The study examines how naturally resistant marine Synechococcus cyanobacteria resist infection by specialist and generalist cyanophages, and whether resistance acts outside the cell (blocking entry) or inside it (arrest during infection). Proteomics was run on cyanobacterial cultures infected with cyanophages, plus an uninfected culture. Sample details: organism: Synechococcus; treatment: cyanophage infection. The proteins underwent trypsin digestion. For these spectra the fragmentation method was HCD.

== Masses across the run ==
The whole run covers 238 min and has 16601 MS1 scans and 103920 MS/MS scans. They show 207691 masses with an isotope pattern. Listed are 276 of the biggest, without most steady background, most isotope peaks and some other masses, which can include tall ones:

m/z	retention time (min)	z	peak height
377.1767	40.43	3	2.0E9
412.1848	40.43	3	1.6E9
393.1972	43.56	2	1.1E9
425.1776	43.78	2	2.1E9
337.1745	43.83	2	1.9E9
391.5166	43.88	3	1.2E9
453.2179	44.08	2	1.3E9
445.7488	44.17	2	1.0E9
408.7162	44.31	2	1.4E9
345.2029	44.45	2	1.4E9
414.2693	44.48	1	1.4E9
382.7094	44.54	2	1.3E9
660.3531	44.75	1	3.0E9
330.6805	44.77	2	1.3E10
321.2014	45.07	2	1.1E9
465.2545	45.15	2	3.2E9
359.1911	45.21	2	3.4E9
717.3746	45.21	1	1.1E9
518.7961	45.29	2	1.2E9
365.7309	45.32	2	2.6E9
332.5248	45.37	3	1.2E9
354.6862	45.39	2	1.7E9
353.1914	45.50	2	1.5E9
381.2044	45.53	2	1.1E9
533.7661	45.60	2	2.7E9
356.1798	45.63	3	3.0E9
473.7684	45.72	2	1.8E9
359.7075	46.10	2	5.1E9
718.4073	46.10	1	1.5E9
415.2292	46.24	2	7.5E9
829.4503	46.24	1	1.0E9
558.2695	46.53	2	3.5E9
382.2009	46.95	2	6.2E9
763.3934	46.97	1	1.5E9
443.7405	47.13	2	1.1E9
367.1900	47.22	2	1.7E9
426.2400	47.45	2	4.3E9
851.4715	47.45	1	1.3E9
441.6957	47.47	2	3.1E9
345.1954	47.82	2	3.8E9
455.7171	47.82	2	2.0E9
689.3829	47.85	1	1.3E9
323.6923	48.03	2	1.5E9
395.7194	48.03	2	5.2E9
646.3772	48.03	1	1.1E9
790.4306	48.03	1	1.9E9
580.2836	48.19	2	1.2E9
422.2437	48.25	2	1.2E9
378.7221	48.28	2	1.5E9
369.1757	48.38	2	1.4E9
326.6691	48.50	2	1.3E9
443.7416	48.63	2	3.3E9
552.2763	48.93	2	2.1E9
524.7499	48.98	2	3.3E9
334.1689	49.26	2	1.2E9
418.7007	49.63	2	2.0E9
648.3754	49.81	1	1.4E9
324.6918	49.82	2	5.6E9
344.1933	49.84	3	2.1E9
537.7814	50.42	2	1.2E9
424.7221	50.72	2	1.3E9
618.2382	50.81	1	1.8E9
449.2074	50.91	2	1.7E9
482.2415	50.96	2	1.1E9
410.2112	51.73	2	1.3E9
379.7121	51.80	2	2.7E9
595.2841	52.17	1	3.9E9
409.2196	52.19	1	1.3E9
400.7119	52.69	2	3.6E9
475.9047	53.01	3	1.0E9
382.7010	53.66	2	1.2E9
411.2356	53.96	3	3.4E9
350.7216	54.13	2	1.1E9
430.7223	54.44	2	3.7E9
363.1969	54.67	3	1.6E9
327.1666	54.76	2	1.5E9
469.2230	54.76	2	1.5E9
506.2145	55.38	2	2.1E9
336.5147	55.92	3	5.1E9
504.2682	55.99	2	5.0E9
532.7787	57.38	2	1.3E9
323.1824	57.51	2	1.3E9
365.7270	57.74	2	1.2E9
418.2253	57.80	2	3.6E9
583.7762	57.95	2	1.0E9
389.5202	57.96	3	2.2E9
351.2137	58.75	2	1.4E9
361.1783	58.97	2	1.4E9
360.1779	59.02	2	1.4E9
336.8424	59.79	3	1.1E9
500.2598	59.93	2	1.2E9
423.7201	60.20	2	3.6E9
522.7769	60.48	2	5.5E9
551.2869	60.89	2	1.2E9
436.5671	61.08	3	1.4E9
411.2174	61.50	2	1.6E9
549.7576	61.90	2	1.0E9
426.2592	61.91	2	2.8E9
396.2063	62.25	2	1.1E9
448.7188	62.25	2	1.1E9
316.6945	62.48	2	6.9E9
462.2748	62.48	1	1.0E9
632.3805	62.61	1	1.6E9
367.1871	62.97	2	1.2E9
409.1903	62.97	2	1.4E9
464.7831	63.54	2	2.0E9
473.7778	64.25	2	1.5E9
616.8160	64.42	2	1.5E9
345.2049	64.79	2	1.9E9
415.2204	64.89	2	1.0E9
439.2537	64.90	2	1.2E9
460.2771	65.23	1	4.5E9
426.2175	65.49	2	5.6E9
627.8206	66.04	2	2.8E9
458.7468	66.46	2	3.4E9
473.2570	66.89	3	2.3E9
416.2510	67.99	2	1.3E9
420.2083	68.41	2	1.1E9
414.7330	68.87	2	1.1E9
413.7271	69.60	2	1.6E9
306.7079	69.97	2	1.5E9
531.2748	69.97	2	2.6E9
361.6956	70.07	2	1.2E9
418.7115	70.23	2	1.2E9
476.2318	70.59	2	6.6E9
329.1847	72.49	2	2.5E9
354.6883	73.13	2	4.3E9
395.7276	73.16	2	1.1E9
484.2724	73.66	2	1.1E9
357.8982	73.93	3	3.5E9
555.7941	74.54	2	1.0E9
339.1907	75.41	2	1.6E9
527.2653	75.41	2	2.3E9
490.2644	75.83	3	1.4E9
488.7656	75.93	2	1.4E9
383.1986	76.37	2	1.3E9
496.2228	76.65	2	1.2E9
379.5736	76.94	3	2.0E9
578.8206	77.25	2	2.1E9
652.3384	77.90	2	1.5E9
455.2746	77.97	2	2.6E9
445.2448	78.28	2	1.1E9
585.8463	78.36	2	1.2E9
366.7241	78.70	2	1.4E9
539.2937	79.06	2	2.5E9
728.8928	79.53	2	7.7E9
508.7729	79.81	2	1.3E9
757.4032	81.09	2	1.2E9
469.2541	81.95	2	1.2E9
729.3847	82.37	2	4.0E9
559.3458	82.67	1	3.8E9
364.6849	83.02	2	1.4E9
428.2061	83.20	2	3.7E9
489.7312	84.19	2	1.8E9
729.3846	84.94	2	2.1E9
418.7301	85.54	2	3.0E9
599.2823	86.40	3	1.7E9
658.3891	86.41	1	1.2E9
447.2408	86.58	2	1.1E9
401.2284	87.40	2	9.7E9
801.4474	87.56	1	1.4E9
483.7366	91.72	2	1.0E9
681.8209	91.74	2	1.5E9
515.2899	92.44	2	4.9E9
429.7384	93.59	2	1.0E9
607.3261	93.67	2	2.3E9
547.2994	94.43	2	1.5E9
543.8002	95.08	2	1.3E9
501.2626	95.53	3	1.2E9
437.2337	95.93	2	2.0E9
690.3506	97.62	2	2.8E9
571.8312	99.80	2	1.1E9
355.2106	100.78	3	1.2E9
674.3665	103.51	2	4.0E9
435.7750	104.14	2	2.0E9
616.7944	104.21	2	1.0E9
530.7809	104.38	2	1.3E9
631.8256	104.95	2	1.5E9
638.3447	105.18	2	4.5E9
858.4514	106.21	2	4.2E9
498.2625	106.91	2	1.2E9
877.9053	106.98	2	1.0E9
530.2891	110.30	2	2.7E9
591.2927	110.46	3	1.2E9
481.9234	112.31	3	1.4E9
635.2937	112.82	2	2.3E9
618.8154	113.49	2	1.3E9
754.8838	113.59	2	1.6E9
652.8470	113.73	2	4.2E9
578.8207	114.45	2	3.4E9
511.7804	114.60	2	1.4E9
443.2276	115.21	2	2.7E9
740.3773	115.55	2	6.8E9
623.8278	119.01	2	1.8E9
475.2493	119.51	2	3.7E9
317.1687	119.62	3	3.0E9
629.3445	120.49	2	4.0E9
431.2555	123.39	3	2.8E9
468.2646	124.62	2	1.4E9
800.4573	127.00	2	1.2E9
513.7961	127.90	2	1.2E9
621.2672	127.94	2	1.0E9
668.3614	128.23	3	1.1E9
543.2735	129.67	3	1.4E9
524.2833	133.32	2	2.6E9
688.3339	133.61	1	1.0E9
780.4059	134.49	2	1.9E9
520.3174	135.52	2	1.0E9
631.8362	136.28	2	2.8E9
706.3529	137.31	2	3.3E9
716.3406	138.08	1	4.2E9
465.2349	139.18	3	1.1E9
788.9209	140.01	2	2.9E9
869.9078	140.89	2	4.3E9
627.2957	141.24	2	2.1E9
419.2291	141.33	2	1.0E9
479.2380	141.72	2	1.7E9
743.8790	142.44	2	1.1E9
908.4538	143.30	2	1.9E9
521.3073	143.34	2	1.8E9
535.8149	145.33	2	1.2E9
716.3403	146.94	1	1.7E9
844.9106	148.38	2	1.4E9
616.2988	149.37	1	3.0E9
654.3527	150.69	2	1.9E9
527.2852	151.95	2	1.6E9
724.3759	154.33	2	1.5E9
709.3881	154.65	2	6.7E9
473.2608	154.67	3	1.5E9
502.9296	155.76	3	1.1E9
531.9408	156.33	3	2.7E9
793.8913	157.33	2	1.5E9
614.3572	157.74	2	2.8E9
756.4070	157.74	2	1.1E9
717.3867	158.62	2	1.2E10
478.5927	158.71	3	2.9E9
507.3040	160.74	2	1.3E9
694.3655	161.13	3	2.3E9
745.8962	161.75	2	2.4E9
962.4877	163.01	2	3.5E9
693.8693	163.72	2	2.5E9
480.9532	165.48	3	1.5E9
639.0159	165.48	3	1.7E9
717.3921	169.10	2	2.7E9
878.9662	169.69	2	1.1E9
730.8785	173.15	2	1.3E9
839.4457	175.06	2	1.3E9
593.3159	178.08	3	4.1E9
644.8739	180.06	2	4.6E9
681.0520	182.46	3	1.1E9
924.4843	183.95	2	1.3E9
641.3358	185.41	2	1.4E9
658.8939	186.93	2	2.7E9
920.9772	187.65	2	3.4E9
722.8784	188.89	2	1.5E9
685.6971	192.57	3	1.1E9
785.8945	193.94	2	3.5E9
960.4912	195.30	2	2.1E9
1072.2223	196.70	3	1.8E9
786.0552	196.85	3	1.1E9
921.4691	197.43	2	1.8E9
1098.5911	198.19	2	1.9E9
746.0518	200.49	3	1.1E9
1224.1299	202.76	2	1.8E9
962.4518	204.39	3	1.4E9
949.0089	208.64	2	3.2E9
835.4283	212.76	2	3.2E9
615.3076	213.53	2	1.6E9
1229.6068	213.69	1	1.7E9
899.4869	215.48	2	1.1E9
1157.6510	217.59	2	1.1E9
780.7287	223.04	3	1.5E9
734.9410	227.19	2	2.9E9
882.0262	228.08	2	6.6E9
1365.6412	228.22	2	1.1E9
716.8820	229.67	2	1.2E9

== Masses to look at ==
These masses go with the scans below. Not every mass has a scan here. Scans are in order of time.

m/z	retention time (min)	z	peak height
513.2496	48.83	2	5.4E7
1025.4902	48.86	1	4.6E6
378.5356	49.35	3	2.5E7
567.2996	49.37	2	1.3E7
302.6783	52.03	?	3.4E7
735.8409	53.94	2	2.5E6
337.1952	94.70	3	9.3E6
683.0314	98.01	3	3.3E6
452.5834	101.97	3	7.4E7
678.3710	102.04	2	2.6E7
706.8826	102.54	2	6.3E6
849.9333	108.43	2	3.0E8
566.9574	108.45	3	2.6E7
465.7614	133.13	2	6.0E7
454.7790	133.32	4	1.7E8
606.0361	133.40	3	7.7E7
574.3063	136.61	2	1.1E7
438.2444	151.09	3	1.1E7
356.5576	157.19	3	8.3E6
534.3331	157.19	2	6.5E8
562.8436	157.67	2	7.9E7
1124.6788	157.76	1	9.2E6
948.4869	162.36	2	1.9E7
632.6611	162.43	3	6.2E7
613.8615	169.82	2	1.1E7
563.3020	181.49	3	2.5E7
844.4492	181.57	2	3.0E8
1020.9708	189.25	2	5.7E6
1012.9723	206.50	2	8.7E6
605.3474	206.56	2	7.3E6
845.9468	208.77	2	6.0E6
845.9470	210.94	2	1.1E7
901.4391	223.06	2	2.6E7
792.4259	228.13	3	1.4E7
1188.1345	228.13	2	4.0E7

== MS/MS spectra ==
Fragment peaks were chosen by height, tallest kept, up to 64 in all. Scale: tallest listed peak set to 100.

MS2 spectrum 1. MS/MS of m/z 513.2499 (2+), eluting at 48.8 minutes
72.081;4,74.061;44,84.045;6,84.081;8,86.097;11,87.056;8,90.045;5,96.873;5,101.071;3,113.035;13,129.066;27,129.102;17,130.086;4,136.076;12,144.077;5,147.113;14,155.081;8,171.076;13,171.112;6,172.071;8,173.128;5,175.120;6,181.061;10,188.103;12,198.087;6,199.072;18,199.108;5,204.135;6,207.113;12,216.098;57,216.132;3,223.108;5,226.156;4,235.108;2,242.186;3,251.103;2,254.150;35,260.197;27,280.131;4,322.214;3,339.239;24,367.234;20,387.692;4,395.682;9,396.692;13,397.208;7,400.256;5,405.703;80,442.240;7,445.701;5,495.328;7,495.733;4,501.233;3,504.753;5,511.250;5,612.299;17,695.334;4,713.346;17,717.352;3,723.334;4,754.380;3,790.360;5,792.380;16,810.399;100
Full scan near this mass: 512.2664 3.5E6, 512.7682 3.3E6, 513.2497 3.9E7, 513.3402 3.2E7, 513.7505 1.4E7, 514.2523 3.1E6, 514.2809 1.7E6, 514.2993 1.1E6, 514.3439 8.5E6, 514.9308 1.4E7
Hits:
1. TNPTTNSYK, 99%
Marked peaks: 810.399 [y(7)]; 405.703 [y(7) 2+]; 216.098 [b(2)]; 74.061 [a(1)]; 199.072 [b(2)-NH3]; 713.346 [y(6)]; 612.299 [y(5)]; 129.102 [y(1)-H2O]; 147.113 [y(1)]; 136.076 [imm Y]; 188.103 [a(2)]; 84.081 [imm K-NH3]; 87.056 [imm N]; 397.208 [y(3)]; 198.087 [b(2)-H2O]; 171.112 [internal PT-CO]; 223.108 [internal SY-CO]; 199.108 [internal PT]; 511.250 [y(4)]; 130.086 [y(1)-NH3]; 695.334 [y(6)-H2O]; 501.233 [internal PTTNS]; 251.103 [internal SY]

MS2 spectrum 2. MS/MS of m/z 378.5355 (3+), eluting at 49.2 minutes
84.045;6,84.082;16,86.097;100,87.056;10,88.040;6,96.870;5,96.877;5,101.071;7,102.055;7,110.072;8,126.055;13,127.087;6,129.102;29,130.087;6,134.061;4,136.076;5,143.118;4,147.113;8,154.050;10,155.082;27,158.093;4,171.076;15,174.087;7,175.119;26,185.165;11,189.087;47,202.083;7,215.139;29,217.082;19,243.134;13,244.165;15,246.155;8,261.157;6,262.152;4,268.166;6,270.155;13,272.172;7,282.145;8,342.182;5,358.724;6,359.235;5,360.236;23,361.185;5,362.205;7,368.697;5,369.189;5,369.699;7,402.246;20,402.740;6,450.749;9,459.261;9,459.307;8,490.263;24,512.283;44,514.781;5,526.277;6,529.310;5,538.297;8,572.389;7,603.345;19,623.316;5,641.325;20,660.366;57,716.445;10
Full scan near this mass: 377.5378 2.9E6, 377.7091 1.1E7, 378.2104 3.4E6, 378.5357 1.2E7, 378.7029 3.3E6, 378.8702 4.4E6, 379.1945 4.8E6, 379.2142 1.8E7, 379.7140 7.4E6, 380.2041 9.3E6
Hits:
1. SENSGSLVGKR, 99%
Marked peaks: 86.097 [imm L/I]; 189.087 [a(2)]; 175.119 [y(1)]; 360.236 [y(3)]; 402.246 [y(8) 2+]; 217.082 [b(2)]; 84.082 [imm K-NH3]; 716.445 [y(7)]; 87.056 [imm N]; 450.749 [y(9)-NH3 2+]; 459.261 [y(9) 2+]; 459.307 [y(4)]; 572.389 [y(5)]; 102.055 [imm E]; 84.045 [imm E-H2O]; 358.724 [y(7) 2+]; 514.781 [y(10)-H2O 2+]; 158.093 [y(1)-NH3]

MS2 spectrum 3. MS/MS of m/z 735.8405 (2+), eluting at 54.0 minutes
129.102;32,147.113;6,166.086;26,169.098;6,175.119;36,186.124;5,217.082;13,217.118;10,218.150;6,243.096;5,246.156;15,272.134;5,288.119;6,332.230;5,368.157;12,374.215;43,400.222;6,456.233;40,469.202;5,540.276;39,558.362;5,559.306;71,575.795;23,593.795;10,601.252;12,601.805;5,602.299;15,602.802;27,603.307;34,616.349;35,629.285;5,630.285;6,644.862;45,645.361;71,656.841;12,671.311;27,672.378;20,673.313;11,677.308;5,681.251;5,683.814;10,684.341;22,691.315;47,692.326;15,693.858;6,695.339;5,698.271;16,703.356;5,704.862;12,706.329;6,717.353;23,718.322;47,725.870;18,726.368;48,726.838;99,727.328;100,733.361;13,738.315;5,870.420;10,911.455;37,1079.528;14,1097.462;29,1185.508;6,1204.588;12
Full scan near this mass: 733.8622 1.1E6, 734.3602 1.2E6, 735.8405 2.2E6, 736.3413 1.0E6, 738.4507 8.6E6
Hits:
1. EREGEHPFDQAR, 99%
Marked peaks: 727.328 [p-NH3 2+]; 726.838 [p-H2O 2+]; 374.215 [y(3)]; 175.119 [y(1)]; 1097.462 [b(9)]; 671.311 [y(11) 2+]; 246.156 [y(2)]; 733.361 [y(6)]; 601.252 [b(5)]; 870.420 [y(7)]; 738.315 [b(6)]

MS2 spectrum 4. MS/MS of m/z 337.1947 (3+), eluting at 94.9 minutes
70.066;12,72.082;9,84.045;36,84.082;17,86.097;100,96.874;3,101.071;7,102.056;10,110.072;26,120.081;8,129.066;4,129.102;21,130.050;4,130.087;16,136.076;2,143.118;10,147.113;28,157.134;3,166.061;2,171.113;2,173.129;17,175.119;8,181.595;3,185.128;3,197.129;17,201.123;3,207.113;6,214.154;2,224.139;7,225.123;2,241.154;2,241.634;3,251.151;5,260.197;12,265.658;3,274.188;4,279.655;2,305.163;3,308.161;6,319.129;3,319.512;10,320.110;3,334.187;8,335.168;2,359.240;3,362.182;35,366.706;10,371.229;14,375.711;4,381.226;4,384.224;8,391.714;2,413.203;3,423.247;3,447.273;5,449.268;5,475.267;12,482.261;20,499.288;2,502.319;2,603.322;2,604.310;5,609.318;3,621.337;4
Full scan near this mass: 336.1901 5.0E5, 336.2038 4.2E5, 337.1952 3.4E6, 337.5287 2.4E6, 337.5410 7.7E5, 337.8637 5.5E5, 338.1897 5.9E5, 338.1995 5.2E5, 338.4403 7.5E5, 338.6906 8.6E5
Hits:
1. EIHLEQLK, 90%
Marked peaks: 86.097 [imm L/I]; 84.045 [imm E-H2O]; 362.182 [b(3)-H2O]; 147.113 [y(1)]; 110.072 [imm H]; 129.102 [y(1)-H2O]; 84.082 [imm K-NH3]; 130.087 [y(1)-NH3]; 371.229 [y(3)-NH3]; 475.267 [b(4)-H2O]; 260.197 [y(2)]; 102.056 [a(1)]; 384.224 [y(6) 2+]; 101.071 [imm Q]; 604.310 [b(5)-H2O]; 251.151 [internal IH]; 375.711 [y(6)-NH3 2+]; 181.595 [b(3)-H2O 2+]; 499.288 [y(4)-H2O]; 225.123 [b(2)-H2O]

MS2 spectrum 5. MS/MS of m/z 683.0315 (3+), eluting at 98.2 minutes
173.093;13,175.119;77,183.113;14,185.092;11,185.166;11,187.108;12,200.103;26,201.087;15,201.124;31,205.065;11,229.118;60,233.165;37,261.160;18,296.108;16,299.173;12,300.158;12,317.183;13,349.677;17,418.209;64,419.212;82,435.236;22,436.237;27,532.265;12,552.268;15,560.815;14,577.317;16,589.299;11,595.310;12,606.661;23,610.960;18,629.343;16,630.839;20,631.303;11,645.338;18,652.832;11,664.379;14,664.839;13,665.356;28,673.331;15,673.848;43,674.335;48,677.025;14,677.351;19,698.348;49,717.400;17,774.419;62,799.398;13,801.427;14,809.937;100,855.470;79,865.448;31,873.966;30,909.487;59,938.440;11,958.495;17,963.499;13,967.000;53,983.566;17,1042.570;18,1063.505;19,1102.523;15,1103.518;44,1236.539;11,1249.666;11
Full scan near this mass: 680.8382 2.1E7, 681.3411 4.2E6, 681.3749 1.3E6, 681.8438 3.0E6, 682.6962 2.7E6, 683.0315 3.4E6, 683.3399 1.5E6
Hits:
1. LDAQANAIEHKPLNENLR at M+1, 99%
Marked peaks: 809.937 [y(14) 2+]; 855.470 [y(7)]; 175.119 [y(1)]; 774.419 [y(13) 2+]; 229.118 [b(2)]; 909.487 [y(16) 2+]; 967.000 [y(17) 2+]; 865.448 [y(15)-NH3 2+]; 201.124 [a(2)]; 873.966 [y(15) 2+]; 200.103 [internal AQ]; 606.661 [y(16) 3+]; 645.338 [y(5)]; 717.400 [y(12) 2+]; 958.495 [y(17)-NH3 2+]; 983.566 [y(8)]; 560.815 [y(9) 2+]; 677.025 [p-NH3 3+]; 801.427 [y(14)-NH3 2+]; 299.173 [internal NAI]; 300.158 [b(3)]; 532.265 [b(10) 2+]; 1249.666 [y(10)]

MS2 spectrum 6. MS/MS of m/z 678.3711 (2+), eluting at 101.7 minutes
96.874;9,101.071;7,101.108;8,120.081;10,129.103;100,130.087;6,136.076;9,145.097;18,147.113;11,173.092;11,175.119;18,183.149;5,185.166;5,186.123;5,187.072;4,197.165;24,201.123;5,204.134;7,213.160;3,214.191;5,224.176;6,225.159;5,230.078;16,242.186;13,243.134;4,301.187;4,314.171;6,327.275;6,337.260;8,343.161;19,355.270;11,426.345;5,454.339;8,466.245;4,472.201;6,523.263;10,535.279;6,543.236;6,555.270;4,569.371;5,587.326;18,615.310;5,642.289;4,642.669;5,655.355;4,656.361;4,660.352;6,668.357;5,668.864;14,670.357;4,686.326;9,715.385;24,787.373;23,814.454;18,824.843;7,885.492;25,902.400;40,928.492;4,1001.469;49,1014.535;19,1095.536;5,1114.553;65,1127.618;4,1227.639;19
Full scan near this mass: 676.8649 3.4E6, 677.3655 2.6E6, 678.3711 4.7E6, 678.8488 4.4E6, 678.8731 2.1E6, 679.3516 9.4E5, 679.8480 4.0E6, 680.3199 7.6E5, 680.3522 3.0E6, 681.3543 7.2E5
Hits:
1. KIIVDTYGGYAR, 99%
Marked peaks: 1114.553 [y(10)]; 1001.469 [y(9)]; 902.400 [y(8)]; 787.373 [y(7)]; 1227.639 [y(11)]; 175.119 [y(1)]; 242.186 [b(2)]; 355.270 [b(3)]; 523.263 [y(5)]; 136.076 [imm Y]; 686.326 [y(6)]; 101.108 [a(1)]; 454.339 [b(4)]; 337.260 [b(3)-H2O]; 224.176 [b(2)-H2O]; 327.275 [a(3)]; 214.191 [a(2)]; 569.371 [b(5)]; 426.345 [a(4)]; 185.166 [internal IV-CO]; 225.159 [b(2)-NH3]; 466.245 [y(4)]; 213.160 [internal IV]

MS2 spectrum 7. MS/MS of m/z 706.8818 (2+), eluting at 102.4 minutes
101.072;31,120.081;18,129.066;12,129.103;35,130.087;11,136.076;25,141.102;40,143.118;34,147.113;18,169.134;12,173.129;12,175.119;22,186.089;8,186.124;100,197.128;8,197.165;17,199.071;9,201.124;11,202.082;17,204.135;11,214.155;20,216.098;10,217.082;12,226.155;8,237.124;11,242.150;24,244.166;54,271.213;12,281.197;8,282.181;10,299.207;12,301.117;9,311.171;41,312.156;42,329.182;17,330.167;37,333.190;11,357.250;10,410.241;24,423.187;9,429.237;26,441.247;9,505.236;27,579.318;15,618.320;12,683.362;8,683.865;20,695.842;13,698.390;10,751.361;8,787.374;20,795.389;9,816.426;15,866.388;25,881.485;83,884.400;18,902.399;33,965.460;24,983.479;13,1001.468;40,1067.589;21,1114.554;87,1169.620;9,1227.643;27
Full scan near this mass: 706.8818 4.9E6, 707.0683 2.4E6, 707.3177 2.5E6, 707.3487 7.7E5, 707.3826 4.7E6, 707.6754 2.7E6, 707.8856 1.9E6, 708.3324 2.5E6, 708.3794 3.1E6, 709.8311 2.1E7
Relative to scan 6, the neutral mass is about 57.02 Da heavier. Recurring here: that scan's y(1), y(7), y(8), y(9), y(10) and y(11). Moved by the same mass: scan 6's b(2) to 299.207.
Hits:
1. K(cam)IIVDTYGGYAR, 75%
2. (cam)-KIIVDTYGGYAR, 15%
The peaks do not settle the modification site.
Marked peaks (best match): 1114.554 [y(10)]; 1001.468 [y(9)]; 902.399 [y(8)]; 1227.643 [y(11)]; 429.237 [internal IVDT]; 136.076 [imm Y]; 175.119 [y(1)]; 787.374 [y(7)]; 271.213 [a(2)]; 299.207 [b(2)]; 282.181 [b(2)-NH3]; 281.197 [b(2)-H2O]

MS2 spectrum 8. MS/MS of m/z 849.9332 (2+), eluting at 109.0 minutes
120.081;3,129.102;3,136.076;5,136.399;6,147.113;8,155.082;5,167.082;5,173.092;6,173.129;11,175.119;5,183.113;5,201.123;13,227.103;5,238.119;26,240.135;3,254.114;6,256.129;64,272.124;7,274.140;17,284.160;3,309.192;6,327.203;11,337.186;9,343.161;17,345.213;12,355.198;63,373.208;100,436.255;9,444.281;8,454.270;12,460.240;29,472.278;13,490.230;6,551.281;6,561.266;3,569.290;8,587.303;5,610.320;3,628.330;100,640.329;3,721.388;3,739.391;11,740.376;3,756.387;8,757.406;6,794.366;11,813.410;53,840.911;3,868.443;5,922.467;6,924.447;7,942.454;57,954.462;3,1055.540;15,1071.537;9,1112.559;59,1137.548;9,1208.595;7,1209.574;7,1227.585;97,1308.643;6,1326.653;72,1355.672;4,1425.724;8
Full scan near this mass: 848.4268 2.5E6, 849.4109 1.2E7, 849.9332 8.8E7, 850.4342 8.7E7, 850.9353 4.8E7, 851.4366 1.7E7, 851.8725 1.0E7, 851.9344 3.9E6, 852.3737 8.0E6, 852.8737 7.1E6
Hits:
1. ATTVVDGLEGQPASPEK, 99%
Marked peaks: 628.330 [y(6)]; 373.208 [b(4)]; 1227.585 [y(12)]; 1326.653 [b(14)]; 256.129 [b(3)-H2O]; 355.198 [b(4)-H2O]; 1112.559 [y(11)]; 942.454 [y(9)]; 813.410 [y(8)]; 460.240 [y(4)]; 274.140 [b(3)]; 1055.540 [y(10)]; 472.278 [b(5)]; 201.123 [internal TV]; 345.213 [a(4)]; 454.270 [b(5)-H2O]; 173.129 [internal TV-CO]; 739.391 [b(8)-H2O]; 1071.537 [b(11)]; 1425.724 [y(14)]; 569.290 [b(6)-H2O]; 444.281 [a(5)]; 756.387 [y(7)]; 147.113 [y(1)]; 272.124 [internal VDG]; 1209.574 [y(12)-H2O]; 924.447 [y(9)-H2O]; 757.406 [b(8)]; 1308.643 [b(14)-H2O]; 173.092 [b(2)]; 587.303 [b(6)]; 227.103 [internal PE]; 868.443 [b(9)-H2O]; 183.113 [internal TV-H2O]; 155.082 [b(2)-H2O]; 129.102 [y(1)-H2O]; 610.320 [y(6)-H2O]

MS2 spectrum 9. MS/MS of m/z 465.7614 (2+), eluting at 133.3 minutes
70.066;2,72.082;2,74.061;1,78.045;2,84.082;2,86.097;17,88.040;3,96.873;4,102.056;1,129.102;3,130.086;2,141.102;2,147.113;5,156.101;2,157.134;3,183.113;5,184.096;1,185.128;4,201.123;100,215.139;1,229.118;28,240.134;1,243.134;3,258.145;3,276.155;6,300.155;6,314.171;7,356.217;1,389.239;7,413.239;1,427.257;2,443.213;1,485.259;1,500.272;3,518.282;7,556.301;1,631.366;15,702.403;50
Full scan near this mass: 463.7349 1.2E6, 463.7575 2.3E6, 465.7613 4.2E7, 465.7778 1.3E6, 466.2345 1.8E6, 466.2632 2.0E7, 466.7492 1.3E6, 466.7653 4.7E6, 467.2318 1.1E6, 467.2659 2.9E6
Hits:
1. DLALELEK, 65%
2. DIALELEK, 35%
I/L variants: identical fragment masses.
Marked peaks (best match): 201.123 [a(2)]; 702.403 [y(6)]; 229.118 [b(2)]; 86.097 [imm L/I]; 631.366 [y(5)]; 389.239 [y(3)]; 518.282 [y(4)]; 314.171 [internal ALE]; 300.155 [b(3)]; 276.155 [y(2)]; 147.113 [y(1)]; 185.128 [internal LA]; 157.134 [internal LA-CO]; 243.134 [internal LE]; 258.145 [y(2)-H2O]; 500.272 [y(4)-H2O]; 129.102 [y(1)-H2O]; 88.040 [a(1)]; 427.257 [internal LALE]; 84.082 [imm K-NH3]; 130.086 [y(1)-NH3]; 413.239 [b(4)]; 102.056 [imm E]; 485.259 [internal LELE]; 215.139 [internal LE-CO]; 356.217 [internal LEL]

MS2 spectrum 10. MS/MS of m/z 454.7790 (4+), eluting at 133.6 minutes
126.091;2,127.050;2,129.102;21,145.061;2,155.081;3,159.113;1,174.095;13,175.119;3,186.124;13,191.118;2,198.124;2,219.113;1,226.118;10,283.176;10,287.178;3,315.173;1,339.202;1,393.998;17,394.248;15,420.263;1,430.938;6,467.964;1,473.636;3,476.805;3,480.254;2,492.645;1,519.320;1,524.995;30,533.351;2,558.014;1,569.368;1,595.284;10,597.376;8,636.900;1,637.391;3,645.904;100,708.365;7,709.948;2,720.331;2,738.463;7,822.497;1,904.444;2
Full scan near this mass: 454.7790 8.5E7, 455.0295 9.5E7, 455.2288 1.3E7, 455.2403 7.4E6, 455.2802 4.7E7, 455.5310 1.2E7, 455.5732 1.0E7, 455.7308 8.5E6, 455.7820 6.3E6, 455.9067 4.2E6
Hits:
1. GSVPGKPGALLNIRPALR, 99%
Marked peaks: 645.904 [y(12) 2+]; 524.995 [y(15) 3+]; 393.998 [y(15) 4+]; 394.248 [y(15) 4+ M+1]; 186.124 [internal GK]; 283.176 [internal PGK]; 226.118 [b(3)-H2O]; 597.376 [y(11) 2+]; 738.463 [y(14) 2+]; 430.938 [y(12) 3+]; 473.636 [y(13) 3+]; 476.805 [y(8) 2+]; 175.119 [y(1)]; 155.081 [internal PG]; 637.391 [y(12)-NH3 2+]; 127.050 [b(2)-H2O]; 533.351 [y(9) 2+]; 145.061 [b(2)]; 709.948 [y(13) 2+]; 420.263 [y(7) 2+]; 492.645 [y(14) 3+]; 822.497 [y(7)-NH3]; 558.014 [y(16) 3+]; 339.202 [internal PGAL]

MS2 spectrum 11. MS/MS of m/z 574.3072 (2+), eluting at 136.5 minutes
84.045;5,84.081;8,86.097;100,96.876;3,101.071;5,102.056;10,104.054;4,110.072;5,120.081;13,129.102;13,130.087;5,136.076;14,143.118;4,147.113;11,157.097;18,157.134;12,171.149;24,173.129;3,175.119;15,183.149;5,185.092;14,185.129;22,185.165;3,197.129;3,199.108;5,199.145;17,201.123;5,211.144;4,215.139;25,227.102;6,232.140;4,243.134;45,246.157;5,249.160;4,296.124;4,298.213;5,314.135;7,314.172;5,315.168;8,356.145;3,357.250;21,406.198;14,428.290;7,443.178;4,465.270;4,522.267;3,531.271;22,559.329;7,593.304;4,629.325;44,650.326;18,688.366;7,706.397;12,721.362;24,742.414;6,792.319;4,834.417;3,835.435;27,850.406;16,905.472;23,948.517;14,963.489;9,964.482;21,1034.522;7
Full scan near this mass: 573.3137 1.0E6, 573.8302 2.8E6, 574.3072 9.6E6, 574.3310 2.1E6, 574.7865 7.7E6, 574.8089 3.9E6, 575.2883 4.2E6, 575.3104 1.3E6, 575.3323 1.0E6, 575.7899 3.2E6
Hits:
1. LALEAGFAEAR, 99%
Marked peaks: 86.097 [imm L/I]; 721.362 [y(7)]; 185.129 [b(2)]; 650.326 [y(6)]; 850.406 [y(8)]; 175.119 [y(1)]; 120.081 [imm F]; 157.134 [a(2)]; 102.056 [imm E]; 963.489 [y(9)]; 1034.522 [y(10)]; 84.045 [imm E-H2O]; 314.172 [internal ALE]; 298.213 [b(3)]; 246.157 [y(2)]; 593.304 [y(5)]
Probable second peptide in the scan: SPEEFMAPLK (2+, m/z 574.79): 147.113 [y(1)]; 185.092 [b(2)]; 314.135 [b(3)]; 357.250 [y(3)]; 428.290 [y(4)]; 443.178 [b(4)]; 559.329 [y(5)]; 706.397 [y(6)]; 792.319 [b(7)]; 835.435 [y(7)]; 964.482 [y(8)]

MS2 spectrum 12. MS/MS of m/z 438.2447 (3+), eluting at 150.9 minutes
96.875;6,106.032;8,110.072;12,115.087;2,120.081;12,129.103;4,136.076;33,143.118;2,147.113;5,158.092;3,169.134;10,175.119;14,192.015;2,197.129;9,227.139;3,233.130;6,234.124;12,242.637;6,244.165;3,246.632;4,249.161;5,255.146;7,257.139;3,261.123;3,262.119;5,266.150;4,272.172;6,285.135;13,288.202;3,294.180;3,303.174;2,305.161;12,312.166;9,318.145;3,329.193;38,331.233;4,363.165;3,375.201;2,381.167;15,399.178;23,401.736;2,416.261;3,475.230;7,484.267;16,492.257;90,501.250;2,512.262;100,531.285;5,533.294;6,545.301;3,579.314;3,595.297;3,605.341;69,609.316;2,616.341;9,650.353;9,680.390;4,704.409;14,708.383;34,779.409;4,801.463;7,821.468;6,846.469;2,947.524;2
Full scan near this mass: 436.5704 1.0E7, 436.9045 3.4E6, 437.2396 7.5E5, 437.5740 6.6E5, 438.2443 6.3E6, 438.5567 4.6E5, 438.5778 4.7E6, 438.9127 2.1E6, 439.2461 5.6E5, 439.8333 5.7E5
Hits:
1. HFNIPVIYGPR, 99%
Marked peaks: 512.262 [b(4)]; 492.257 [y(4)]; 605.341 [y(5)]; 329.193 [y(3)]; 708.383 [b(6)]; 136.076 [imm Y]; 399.178 [b(3)]; 484.267 [a(4)]; 381.167 [b(3)-H2O]; 175.119 [y(1)]; 704.409 [y(6)]; 285.135 [b(2)]; 305.161 [b(5) 2+]; 234.124 [internal FN-CO]; 110.072 [imm H]; 120.081 [imm F]; 169.134 [internal PV-CO]; 312.166 [y(3)-NH3]; 197.129 [internal PV]; 475.230 [y(4)-NH3]; 801.463 [y(7)]; 255.146 [y(2)-NH3]; 272.172 [y(2)]; 821.468 [b(7)]; 262.119 [internal FN]; 246.632 [y(4) 2+]; 680.390 [a(6)]; 257.139 [a(2)]; 318.145 [internal YGP]; 158.092 [y(1)-NH3]; 375.201 [internal FNI]; 303.174 [y(5) 2+]; 609.316 [b(5)]

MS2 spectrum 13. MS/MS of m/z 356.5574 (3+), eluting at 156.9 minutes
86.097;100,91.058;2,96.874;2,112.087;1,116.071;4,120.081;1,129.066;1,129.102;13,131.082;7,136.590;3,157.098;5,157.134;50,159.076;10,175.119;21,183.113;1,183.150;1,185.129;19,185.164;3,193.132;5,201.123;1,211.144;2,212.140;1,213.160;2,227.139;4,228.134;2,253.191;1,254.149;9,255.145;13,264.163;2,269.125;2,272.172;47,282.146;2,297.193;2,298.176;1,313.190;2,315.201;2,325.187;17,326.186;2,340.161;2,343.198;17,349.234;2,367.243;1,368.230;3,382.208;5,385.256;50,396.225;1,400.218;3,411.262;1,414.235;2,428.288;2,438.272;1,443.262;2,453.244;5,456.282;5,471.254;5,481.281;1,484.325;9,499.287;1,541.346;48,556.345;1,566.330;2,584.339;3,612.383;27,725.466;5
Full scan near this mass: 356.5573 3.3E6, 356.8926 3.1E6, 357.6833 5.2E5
Hits:
1. AISALAGVLPR, 99%
Marked peaks: 86.097 [imm L/I]; 157.134 [a(2)]; 385.256 [y(3)]; 541.346 [y(5)]; 272.172 [y(2)]; 612.383 [y(6)]; 175.119 [y(1)]; 185.129 [b(2)]; 325.187 [b(4)-H2O]; 343.198 [b(4)]; 129.102 [internal GV-CO]; 255.145 [y(2)-NH3]; 159.076 [internal SA]; 484.325 [y(4)]; 254.149 [b(3)-H2O]; 131.082 [internal SA-CO]; 725.466 [y(7)]; 456.282 [b(5)]; 193.132 [y(3) 2+]; 157.098 [internal GV]; 185.164 [internal VL-CO]; 136.590 [y(2) 2+]; 368.230 [y(3)-NH3]; 584.339 [b(7)]; 428.288 [a(5)]; 315.201 [a(4)]; 566.330 [b(7)-H2O]; 228.134 [internal AGV]; 211.144 [internal LP]; 213.160 [internal VL]; 183.150 [internal LP-CO]; 367.243 [y(3)-H2O]; 201.123 [internal IS]; 183.113 [internal IS-H2O]; 129.066 [internal AG]; 438.272 [b(5)-H2O]; 556.345 [a(7)]; 112.087 [imm R-NH3]

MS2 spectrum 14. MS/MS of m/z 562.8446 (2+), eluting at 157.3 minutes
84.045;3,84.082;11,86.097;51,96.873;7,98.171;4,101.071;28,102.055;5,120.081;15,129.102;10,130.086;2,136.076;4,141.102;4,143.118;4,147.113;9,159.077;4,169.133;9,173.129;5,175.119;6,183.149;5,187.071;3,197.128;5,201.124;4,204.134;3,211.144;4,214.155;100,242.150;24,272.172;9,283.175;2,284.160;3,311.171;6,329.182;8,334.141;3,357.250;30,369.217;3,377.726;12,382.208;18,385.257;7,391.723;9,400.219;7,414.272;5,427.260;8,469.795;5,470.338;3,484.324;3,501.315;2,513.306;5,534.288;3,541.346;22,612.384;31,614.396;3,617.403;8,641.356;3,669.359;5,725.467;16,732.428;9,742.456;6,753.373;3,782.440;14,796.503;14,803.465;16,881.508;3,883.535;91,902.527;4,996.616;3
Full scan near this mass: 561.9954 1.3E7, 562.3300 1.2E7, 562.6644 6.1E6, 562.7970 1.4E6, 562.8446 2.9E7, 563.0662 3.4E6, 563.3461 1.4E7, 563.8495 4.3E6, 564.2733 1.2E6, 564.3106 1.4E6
Relative to scan 13, the neutral mass is about 57.02 Da heavier. Recurring here: scan 13's y(1), y(2), y(3), y(4), y(5), y(6) and y(7). Shifted by that mass: scan 13's b(2) to 242.150, b(4) to 400.219, b(5) to 513.306, b(7) to 641.356.
Hits:
1. (cam)-AISALAGVLPR, 85%
2. anything else, 15%
Marked peaks: 214.155 [a(2)]; 883.535 [y(9)]; 86.097 [imm L/I]; 612.384 [y(6)]; 101.071 [a(1)]; 242.150 [b(2)]; 541.346 [y(5)]; 382.208 [b(4)-H2O]; 725.467 [y(7)]; 796.503 [y(8)]; 272.172 [y(2)]; 329.182 [b(3)]; 400.219 [b(4)]; 385.257 [y(3)]; 175.119 [y(1)]; 311.171 [b(3)-H2O]; 173.129 [internal IS-CO]; 513.306 [b(5)]; 183.149 [internal LP-CO]; 211.144 [internal LP]; 201.124 [internal IS]; 159.077 [internal SA]; 484.324 [y(4)]; 641.356 [b(7)]; 996.616 [y(10)]

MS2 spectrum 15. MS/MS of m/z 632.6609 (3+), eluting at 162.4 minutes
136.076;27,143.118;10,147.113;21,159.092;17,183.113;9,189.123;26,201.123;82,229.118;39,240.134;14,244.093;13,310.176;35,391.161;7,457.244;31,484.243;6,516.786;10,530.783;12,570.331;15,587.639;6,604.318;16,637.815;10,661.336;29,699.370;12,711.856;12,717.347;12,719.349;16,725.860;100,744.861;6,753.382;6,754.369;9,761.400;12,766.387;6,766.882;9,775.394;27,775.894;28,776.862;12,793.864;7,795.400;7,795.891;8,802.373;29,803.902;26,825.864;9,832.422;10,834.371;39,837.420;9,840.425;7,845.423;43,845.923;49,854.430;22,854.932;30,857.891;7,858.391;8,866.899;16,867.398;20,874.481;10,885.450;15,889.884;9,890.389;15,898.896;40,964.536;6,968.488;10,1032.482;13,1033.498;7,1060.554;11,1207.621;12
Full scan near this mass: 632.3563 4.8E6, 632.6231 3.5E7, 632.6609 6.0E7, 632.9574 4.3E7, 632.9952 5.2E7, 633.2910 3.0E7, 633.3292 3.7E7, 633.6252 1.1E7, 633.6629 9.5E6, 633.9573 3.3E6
Hits:
1. IKRPESYWFNEVGTVA, 99%
Marked peaks: 725.860 [b(11) 2+]; 845.923 [b(14)-NH3 2+]; 845.423 [b(14)-H2O 2+]; 854.932 [b(14) 2+ M+1]; 661.336 [b(10) 2+]; 775.894 [b(12) 2+ M+1]; 775.394 [b(12) 2+]; 136.076 [imm Y]; 189.123 [y(2)]; 803.902 [b(13) 2+]; 854.430 [b(14) 2+]; 159.092 [imm W]; 604.318 [b(9) 2+]; 717.347 [b(11)-NH3 2+]; 1207.621 [b(9)]; 530.783 [b(8) 2+]; 1060.554 [b(8)]; 874.481 [b(7)]; 766.882 [b(12)-NH3 2+]; 795.400 [b(13)-NH3 2+]; 391.161 [internal FNE]; 766.387 [b(12)-H2O 2+]

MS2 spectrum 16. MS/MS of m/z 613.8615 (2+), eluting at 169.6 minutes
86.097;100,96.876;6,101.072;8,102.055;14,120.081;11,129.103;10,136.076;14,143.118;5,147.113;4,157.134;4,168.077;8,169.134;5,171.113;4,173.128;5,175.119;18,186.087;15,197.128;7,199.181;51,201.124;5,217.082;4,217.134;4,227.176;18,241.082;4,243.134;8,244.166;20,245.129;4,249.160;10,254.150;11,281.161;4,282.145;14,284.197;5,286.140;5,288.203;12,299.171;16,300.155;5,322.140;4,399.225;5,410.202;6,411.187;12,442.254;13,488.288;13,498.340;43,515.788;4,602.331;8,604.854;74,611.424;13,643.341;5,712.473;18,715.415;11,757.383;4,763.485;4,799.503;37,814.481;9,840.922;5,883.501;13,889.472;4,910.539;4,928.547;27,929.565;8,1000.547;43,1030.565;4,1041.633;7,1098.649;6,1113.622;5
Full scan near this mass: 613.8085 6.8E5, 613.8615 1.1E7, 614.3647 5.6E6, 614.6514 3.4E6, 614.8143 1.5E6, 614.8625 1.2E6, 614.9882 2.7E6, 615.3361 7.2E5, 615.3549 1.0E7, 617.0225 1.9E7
Hits:
1. QGLESTLPLLR, 99%
Marked peaks: 86.097 [imm L/I]; 604.854 [p-H2O 2+]; 498.340 [y(4)]; 799.503 [y(7)]; 928.547 [y(8)]; 712.473 [y(6)]; 175.119 [y(1)]; 299.171 [b(3)]; 186.087 [b(2)]; 282.145 [b(3)-NH3]; 102.055 [imm E]; 611.424 [y(5)]; 288.203 [y(2)]; 411.187 [b(4)-NH3]; 243.134 [internal LE]; 168.077 [b(2)-H2O]; 101.072 [a(1)]; 1041.633 [y(9)]; 410.202 [b(4)-H2O]; 1098.649 [y(10)]; 143.118 [internal GL-CO]; 399.225 [internal STLP]; 300.155 [internal GLE]; 281.161 [b(3)-H2O]; 171.113 [internal GL]; 910.539 [y(8)-H2O]; 217.082 [internal ES]
Probable second peptide in the scan: LLGEVINPFPK (2+, m/z 613.86): 147.113 [y(1)]; 227.176 [b(2)]; 244.166 [y(2)]; 284.197 [b(3)]; 488.288 [y(4)]; 602.331 [y(5)]; 715.415 [y(6)]; 814.481 [y(7)]; 1000.547 [y(9)]

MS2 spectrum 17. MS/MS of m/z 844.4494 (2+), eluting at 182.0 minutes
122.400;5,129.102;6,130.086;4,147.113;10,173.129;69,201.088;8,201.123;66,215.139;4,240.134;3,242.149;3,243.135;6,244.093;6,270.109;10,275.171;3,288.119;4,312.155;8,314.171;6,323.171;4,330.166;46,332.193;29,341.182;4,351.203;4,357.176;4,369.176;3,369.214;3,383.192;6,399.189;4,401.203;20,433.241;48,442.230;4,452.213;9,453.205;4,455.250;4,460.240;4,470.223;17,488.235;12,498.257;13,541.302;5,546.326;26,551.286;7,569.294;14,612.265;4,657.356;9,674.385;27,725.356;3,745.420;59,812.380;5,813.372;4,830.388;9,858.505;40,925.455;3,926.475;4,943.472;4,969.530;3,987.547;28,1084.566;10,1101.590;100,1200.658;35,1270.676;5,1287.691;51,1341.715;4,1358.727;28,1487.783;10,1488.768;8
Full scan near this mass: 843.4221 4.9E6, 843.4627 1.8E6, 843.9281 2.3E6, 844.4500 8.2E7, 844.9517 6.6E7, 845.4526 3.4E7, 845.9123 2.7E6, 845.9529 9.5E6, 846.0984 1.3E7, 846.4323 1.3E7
Hits:
1. SLEASVNELAQITGQK, 99%
Marked peaks: 1101.590 [y(10)]; 173.129 [a(2)]; 201.123 [b(2)]; 745.420 [y(7)]; 1287.691 [y(12)]; 433.241 [y(4)]; 330.166 [b(3)]; 858.505 [y(8)]; 1200.658 [y(11)]; 332.193 [y(3)]; 1358.727 [y(13)]; 987.547 [y(9)]; 674.385 [y(6)]; 546.326 [y(5)]; 401.203 [b(4)]; 470.223 [b(5)-H2O]; 569.294 [b(6)-H2O]; 488.235 [b(5)]; 147.113 [y(1)]; 1084.566 [y(10)-NH3]; 270.109 [internal EAS-H2O]; 1487.783 [y(14)]; 830.388 [b(8)]; 657.356 [y(6)-NH3]; 201.088 [internal EA]; 312.155 [b(3)-H2O]; 383.192 [b(4)-H2O]; 314.171 [internal LEA]; 244.093 [internal NE]; 243.135 [internal LE]; 129.102 [y(1)-H2O]; 812.380 [b(8)-H2O]; 1270.676 [y(12)-NH3]; 357.176 [internal NEL]; 288.119 [internal EAS]; 943.472 [b(9)]; 215.139 [internal IT]; 442.230 [internal ELAQ]; 130.086 [y(1)-NH3]; 460.240 [a(5)]; 969.530 [y(9)-H2O]; 925.455 [b(9)-H2O]; 275.171 [y(2)]; 242.149 [internal QI]

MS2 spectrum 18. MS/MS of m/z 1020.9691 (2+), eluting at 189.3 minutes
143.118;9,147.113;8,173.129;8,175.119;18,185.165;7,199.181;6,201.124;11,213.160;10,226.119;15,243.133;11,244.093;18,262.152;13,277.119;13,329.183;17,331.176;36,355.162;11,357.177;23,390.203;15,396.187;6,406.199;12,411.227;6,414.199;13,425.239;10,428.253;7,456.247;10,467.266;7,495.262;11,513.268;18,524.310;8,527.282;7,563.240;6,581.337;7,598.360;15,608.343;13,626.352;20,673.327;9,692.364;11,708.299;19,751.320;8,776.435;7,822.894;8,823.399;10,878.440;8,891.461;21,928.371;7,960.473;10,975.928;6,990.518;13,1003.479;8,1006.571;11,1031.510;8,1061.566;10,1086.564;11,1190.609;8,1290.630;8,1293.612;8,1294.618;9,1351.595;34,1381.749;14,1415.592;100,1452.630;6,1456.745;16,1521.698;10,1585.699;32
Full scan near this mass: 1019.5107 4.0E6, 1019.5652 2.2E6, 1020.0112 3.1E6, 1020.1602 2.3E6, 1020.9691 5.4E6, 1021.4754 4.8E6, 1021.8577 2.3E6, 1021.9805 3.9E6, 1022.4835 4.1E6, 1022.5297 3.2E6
Hits:
1. GADLVGLPENFAFM(ox)GEDSR, 99%
Marked peaks: 1415.592 [y(12)]; 1351.595 [y(12)-CH4SO]; 1585.699 [y(14)]; 357.177 [b(4)]; 626.352 [b(7)]; 708.299 [y(12) 2+]; 244.093 [b(3)]; 175.119 [y(1)]; 513.268 [b(6)]; 329.183 [a(4)]; 598.360 [a(7)]; 262.152 [y(2)]; 608.343 [b(7)-H2O]; 495.262 [b(6)-H2O]; 1521.698 [y(14)-CH4SO]; 456.247 [b(5)]; 428.253 [a(5)]; 563.240 [y(5)]

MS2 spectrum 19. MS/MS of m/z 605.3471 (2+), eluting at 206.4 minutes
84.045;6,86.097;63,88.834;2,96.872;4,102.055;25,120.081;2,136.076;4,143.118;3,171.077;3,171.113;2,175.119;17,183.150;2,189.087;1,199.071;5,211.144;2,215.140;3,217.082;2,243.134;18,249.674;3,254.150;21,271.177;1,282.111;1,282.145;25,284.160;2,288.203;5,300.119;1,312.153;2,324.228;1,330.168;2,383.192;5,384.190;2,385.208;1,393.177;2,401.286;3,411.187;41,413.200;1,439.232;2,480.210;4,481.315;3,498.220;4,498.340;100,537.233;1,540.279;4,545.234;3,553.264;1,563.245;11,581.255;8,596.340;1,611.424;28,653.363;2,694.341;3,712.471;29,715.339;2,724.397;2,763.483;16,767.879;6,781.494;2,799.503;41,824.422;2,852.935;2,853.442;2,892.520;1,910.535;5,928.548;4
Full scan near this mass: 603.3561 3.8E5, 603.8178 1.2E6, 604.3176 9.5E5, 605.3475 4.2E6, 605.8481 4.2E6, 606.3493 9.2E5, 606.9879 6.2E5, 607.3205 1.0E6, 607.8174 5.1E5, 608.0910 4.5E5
Against scan 16, this peptide measures about 17.03 Da lighter. Recurring here: that scan's y(1), y(2), y(4), y(5), y(6), y(7) and y(8). Shifted by that mass: scan 16's b(3) to 282.145.
Hits:
1. (pyro)-QGLESTLPLLR, 99%
Marked peaks: 498.340 [y(4)]; 86.097 [imm L/I]; 411.187 [b(4)]; 799.503 [y(7)]; 712.471 [y(6)]; 611.424 [y(5)]; 282.145 [b(3)]; 102.055 [imm E]; 254.150 [a(3)]; 243.134 [internal LE]; 175.119 [y(1)]; 581.255 [b(6)-H2O]; 84.045 [a(1)]; 383.192 [a(4)]; 910.535 [y(8)-H2O]; 288.203 [y(2)]; 199.071 [internal ES-H2O]; 498.220 [b(5)]; 480.210 [b(5)-H2O]; 928.548 [y(8)]; 401.286 [y(3)]; 171.077 [internal ST-H2O]; 481.315 [y(4)-NH3]; 694.341 [b(7)-H2O]; 215.140 [internal TL]; 143.118 [internal GL-CO]; 781.494 [y(7)-H2O]; 171.113 [internal GL]; 211.144 [internal LP]; 183.150 [internal LP-CO]; 312.153 [internal LES-H2O]; 393.177 [b(4)-H2O]; 217.082 [internal ES]; 330.168 [internal LES]; 596.340 [p-H2O 2+]; 189.087 [internal ST]; 271.177 [y(2)-NH3]; 324.228 [internal LPL]

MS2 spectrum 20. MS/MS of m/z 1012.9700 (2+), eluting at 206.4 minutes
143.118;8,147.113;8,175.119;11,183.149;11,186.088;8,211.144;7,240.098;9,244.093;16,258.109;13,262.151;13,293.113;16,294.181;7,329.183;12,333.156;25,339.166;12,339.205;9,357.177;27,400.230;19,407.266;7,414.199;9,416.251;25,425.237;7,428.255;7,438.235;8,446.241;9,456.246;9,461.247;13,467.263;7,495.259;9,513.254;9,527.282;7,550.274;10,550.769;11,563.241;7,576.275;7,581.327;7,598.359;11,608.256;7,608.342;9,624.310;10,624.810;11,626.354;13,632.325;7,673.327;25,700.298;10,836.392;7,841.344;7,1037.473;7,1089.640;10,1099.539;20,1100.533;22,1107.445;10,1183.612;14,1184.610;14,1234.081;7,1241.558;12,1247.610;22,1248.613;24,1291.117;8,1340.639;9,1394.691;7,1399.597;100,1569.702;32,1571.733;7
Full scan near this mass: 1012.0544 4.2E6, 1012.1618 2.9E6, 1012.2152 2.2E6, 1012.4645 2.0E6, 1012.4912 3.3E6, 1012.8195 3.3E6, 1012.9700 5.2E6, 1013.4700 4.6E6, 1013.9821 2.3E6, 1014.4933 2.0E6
Compared with scan 18, this peptide measures about 16.00 Da lighter. The peaks in common include that scan's b(3), b(4), b(5), b(7), y(1), y(2) and y(5). Shifted by that mass, divided by the ion's charge: scan 18's y(12) to 1399.597, y(12) 2+ to 700.298, y(14) to 1569.702.
Hits:
1. GADLVGLPENFAFMGEDSR, 90%
Marked peaks: 1399.597 [y(12)]; 1569.702 [y(14)]; 357.177 [b(4)]; 333.156 [internal NFA]; 244.093 [b(3)]; 262.151 [y(2)]; 626.354 [b(7)]; 339.166 [b(4)-H2O]; 329.183 [a(4)]; 175.119 [y(1)]; 598.359 [a(7)]; 700.298 [y(12) 2+]; 456.246 [b(5)]; 495.259 [b(6)-H2O]; 608.342 [b(7)-H2O]; 438.235 [b(5)-H2O]; 563.241 [y(5)]; 841.344 [y(7)]

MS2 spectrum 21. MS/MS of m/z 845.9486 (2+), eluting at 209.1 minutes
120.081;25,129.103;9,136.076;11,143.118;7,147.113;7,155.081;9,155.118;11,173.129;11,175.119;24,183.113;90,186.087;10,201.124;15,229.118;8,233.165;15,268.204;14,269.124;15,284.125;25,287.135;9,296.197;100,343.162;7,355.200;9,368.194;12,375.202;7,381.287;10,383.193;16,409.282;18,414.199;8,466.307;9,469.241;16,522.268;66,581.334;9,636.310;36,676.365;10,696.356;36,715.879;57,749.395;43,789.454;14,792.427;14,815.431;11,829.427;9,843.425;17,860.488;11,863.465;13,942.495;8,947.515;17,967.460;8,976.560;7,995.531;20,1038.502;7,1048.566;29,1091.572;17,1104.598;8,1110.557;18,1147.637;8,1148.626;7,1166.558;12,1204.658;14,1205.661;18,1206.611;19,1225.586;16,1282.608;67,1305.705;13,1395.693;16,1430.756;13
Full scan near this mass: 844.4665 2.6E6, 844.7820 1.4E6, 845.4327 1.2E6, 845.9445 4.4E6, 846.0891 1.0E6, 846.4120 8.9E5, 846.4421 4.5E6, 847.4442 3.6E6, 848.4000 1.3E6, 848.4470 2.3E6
Hits:
1. (+26)-VGLLGDDFVLNPSYR, 90%
Marked peaks: 296.197 [b(3)]; 183.113 [b(2)]; 1282.608 [y(11)]; 522.268 [y(4)]; 749.395 [y(6)]; 636.310 [y(5)]; 696.356 [b(7)]; 120.081 [imm F]; 175.119 [y(1)]; 995.531 [y(8)]; 1110.557 [y(9)]; 409.282 [b(4)]; 843.425 [b(8)]; 1225.586 [y(10)]; 1395.693 [y(12)]; 268.204 [a(3)]; 815.431 [a(8)]; 136.076 [imm Y]; 155.118 [a(2)]; 381.287 [a(4)]; 581.334 [b(6)]; 466.307 [b(5)]; 942.495 [b(9)]

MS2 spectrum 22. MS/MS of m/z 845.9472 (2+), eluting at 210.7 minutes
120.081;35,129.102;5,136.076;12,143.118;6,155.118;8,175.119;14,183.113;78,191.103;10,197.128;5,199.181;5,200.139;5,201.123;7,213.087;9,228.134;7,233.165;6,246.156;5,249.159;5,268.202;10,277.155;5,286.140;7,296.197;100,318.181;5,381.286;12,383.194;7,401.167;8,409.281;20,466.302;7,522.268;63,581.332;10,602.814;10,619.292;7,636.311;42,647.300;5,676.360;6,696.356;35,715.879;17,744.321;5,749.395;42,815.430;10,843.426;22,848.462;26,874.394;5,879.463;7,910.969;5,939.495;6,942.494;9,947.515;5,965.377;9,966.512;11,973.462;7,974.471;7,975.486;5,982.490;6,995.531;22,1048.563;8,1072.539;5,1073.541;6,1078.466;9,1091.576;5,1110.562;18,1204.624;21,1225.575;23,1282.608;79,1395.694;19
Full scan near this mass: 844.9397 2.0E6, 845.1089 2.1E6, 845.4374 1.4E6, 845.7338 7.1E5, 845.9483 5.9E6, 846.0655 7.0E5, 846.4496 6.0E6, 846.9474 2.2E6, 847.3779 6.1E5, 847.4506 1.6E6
The same precursor as scan 21, but 2 min later. The peaks in common include that scan's y(4), y(5), y(6), y(8), y(9), y(10), y(11) and y(12).
Hits:
1. (+26)-VGLLGDDFVLNPSYR, 90%
Marked peaks: 296.197 [b(3)]; 1282.608 [y(11)]; 183.113 [b(2)]; 522.268 [y(4)]; 636.311 [y(5)]; 749.395 [y(6)]; 696.356 [b(7)]; 120.081 [imm F]; 848.462 [y(7)]; 1225.575 [y(10)]; 843.426 [b(8)]; 995.531 [y(8)]; 409.281 [b(4)]; 1395.694 [y(12)]; 1110.562 [y(9)]; 175.119 [y(1)]; 381.286 [a(4)]; 136.076 [imm Y]; 815.430 [a(8)]; 268.202 [a(3)]; 581.332 [b(6)]; 942.494 [b(9)]; 401.167 [internal LGDD]; 155.118 [a(2)]; 466.302 [b(5)]; 228.134 [internal LN]; 286.140 [internal LGD]; 200.139 [internal LN-CO]

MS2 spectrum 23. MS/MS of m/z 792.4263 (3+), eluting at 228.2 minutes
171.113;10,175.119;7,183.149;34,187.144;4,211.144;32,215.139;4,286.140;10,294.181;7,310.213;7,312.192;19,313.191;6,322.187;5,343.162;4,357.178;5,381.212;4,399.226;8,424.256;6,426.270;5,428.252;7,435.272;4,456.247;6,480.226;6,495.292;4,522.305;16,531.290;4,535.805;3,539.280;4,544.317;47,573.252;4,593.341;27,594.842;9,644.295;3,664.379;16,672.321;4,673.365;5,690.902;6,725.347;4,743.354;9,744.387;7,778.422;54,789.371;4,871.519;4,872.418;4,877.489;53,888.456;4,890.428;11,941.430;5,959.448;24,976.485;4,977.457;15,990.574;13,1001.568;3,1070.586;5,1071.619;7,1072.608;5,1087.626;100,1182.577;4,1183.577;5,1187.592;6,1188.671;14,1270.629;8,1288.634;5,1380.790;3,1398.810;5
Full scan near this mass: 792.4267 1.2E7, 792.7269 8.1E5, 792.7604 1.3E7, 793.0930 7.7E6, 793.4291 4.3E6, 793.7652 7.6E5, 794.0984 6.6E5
Hits:
1. VADGLTDAFSPLTPIVNAASIFR, 99%
Marked peaks: 1087.626 [y(10)]; 778.422 [y(7)]; 877.489 [y(8)]; 544.317 [y(10) 2+]; 183.149 [internal PL-CO]; 211.144 [internal PL]; 593.341 [y(5)]; 959.448 [b(10)-H2O]; 312.192 [internal PLT]; 664.379 [y(6)]; 522.305 [y(4)]; 977.457 [b(10)]; 1188.671 [y(11)]; 990.574 [y(9)]; 890.428 [b(9)]; 171.113 [b(2)]; 286.140 [b(3)]; 743.354 [b(8)]; 594.842 [y(11) 2+]; 1270.629 [b(13)-H2O]; 399.226 [internal SPLT]; 175.119 [y(1)]; 294.181 [internal PLT-H2O]; 428.252 [a(5)]; 310.213 [internal PIV]; 690.902 [y(13)-H2O 2+]; 456.247 [b(5)]; 424.256 [internal PIVN]; 1187.592 [b(12)]; 322.187 [y(2)]; 1288.634 [b(13)]; 357.178 [internal ADGL]; 1398.810 [y(13)]; 495.292 [internal PIVNA]; 725.347 [b(8)-H2O]; 435.272 [y(3)]; 187.144 [internal LT-CO]; 215.139 [internal LT]; 343.162 [b(4)]; 672.321 [b(7)]; 872.418 [b(9)-H2O]; 539.280 [b(6)-H2O]; 1380.790 [y(13)-H2O]; 535.805 [y(10)-NH3 2+]

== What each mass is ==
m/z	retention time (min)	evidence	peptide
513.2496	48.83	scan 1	TNPTTNSYK
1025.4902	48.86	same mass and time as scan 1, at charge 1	TNPTTNSYK
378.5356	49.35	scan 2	SENSGSLVGKR
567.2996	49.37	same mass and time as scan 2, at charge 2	SENSGSLVGKR
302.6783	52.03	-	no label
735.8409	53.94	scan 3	EREGEHPFDQAR
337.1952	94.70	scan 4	EIHLEQLK
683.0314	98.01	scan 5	LDAQANAIEHKPLNENLR at M+1
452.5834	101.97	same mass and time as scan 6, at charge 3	KIIVDTYGGYAR
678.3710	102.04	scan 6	KIIVDTYGGYAR
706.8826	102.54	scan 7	K(cam)IIVDTYGGYAR (site uncertain)
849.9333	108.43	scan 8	ATTVVDGLEGQPASPEK
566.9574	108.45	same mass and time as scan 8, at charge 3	ATTVVDGLEGQPASPEK
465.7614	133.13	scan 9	DLALELEK (I or L uncertain)
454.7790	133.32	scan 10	GSVPGKPGALLNIRPALR
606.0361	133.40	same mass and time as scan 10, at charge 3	GSVPGKPGALLNIRPALR
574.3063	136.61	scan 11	LALEAGFAEAR
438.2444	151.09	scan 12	HFNIPVIYGPR
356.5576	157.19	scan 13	AISALAGVLPR
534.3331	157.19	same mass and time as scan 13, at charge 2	AISALAGVLPR
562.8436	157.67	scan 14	(cam)-AISALAGVLPR
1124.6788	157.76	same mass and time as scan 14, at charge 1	(cam)-AISALAGVLPR
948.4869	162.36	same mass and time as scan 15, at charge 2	IKRPESYWFNEVGTVA
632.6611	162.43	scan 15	IKRPESYWFNEVGTVA
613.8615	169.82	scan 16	QGLESTLPLLR
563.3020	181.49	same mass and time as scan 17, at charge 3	SLEASVNELAQITGQK
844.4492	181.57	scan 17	SLEASVNELAQITGQK
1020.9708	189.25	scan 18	GADLVGLPENFAFM(ox)GEDSR
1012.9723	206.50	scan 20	GADLVGLPENFAFMGEDSR
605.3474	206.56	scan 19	(pyro)-QGLESTLPLLR
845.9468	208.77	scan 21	(+26)-VGLLGDDFVLNPSYR
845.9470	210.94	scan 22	(+26)-VGLLGDDFVLNPSYR
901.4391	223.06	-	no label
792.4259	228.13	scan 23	VADGLTDAFSPLTPIVNAASIFR
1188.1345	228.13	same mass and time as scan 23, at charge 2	VADGLTDAFSPLTPIVNAASIFR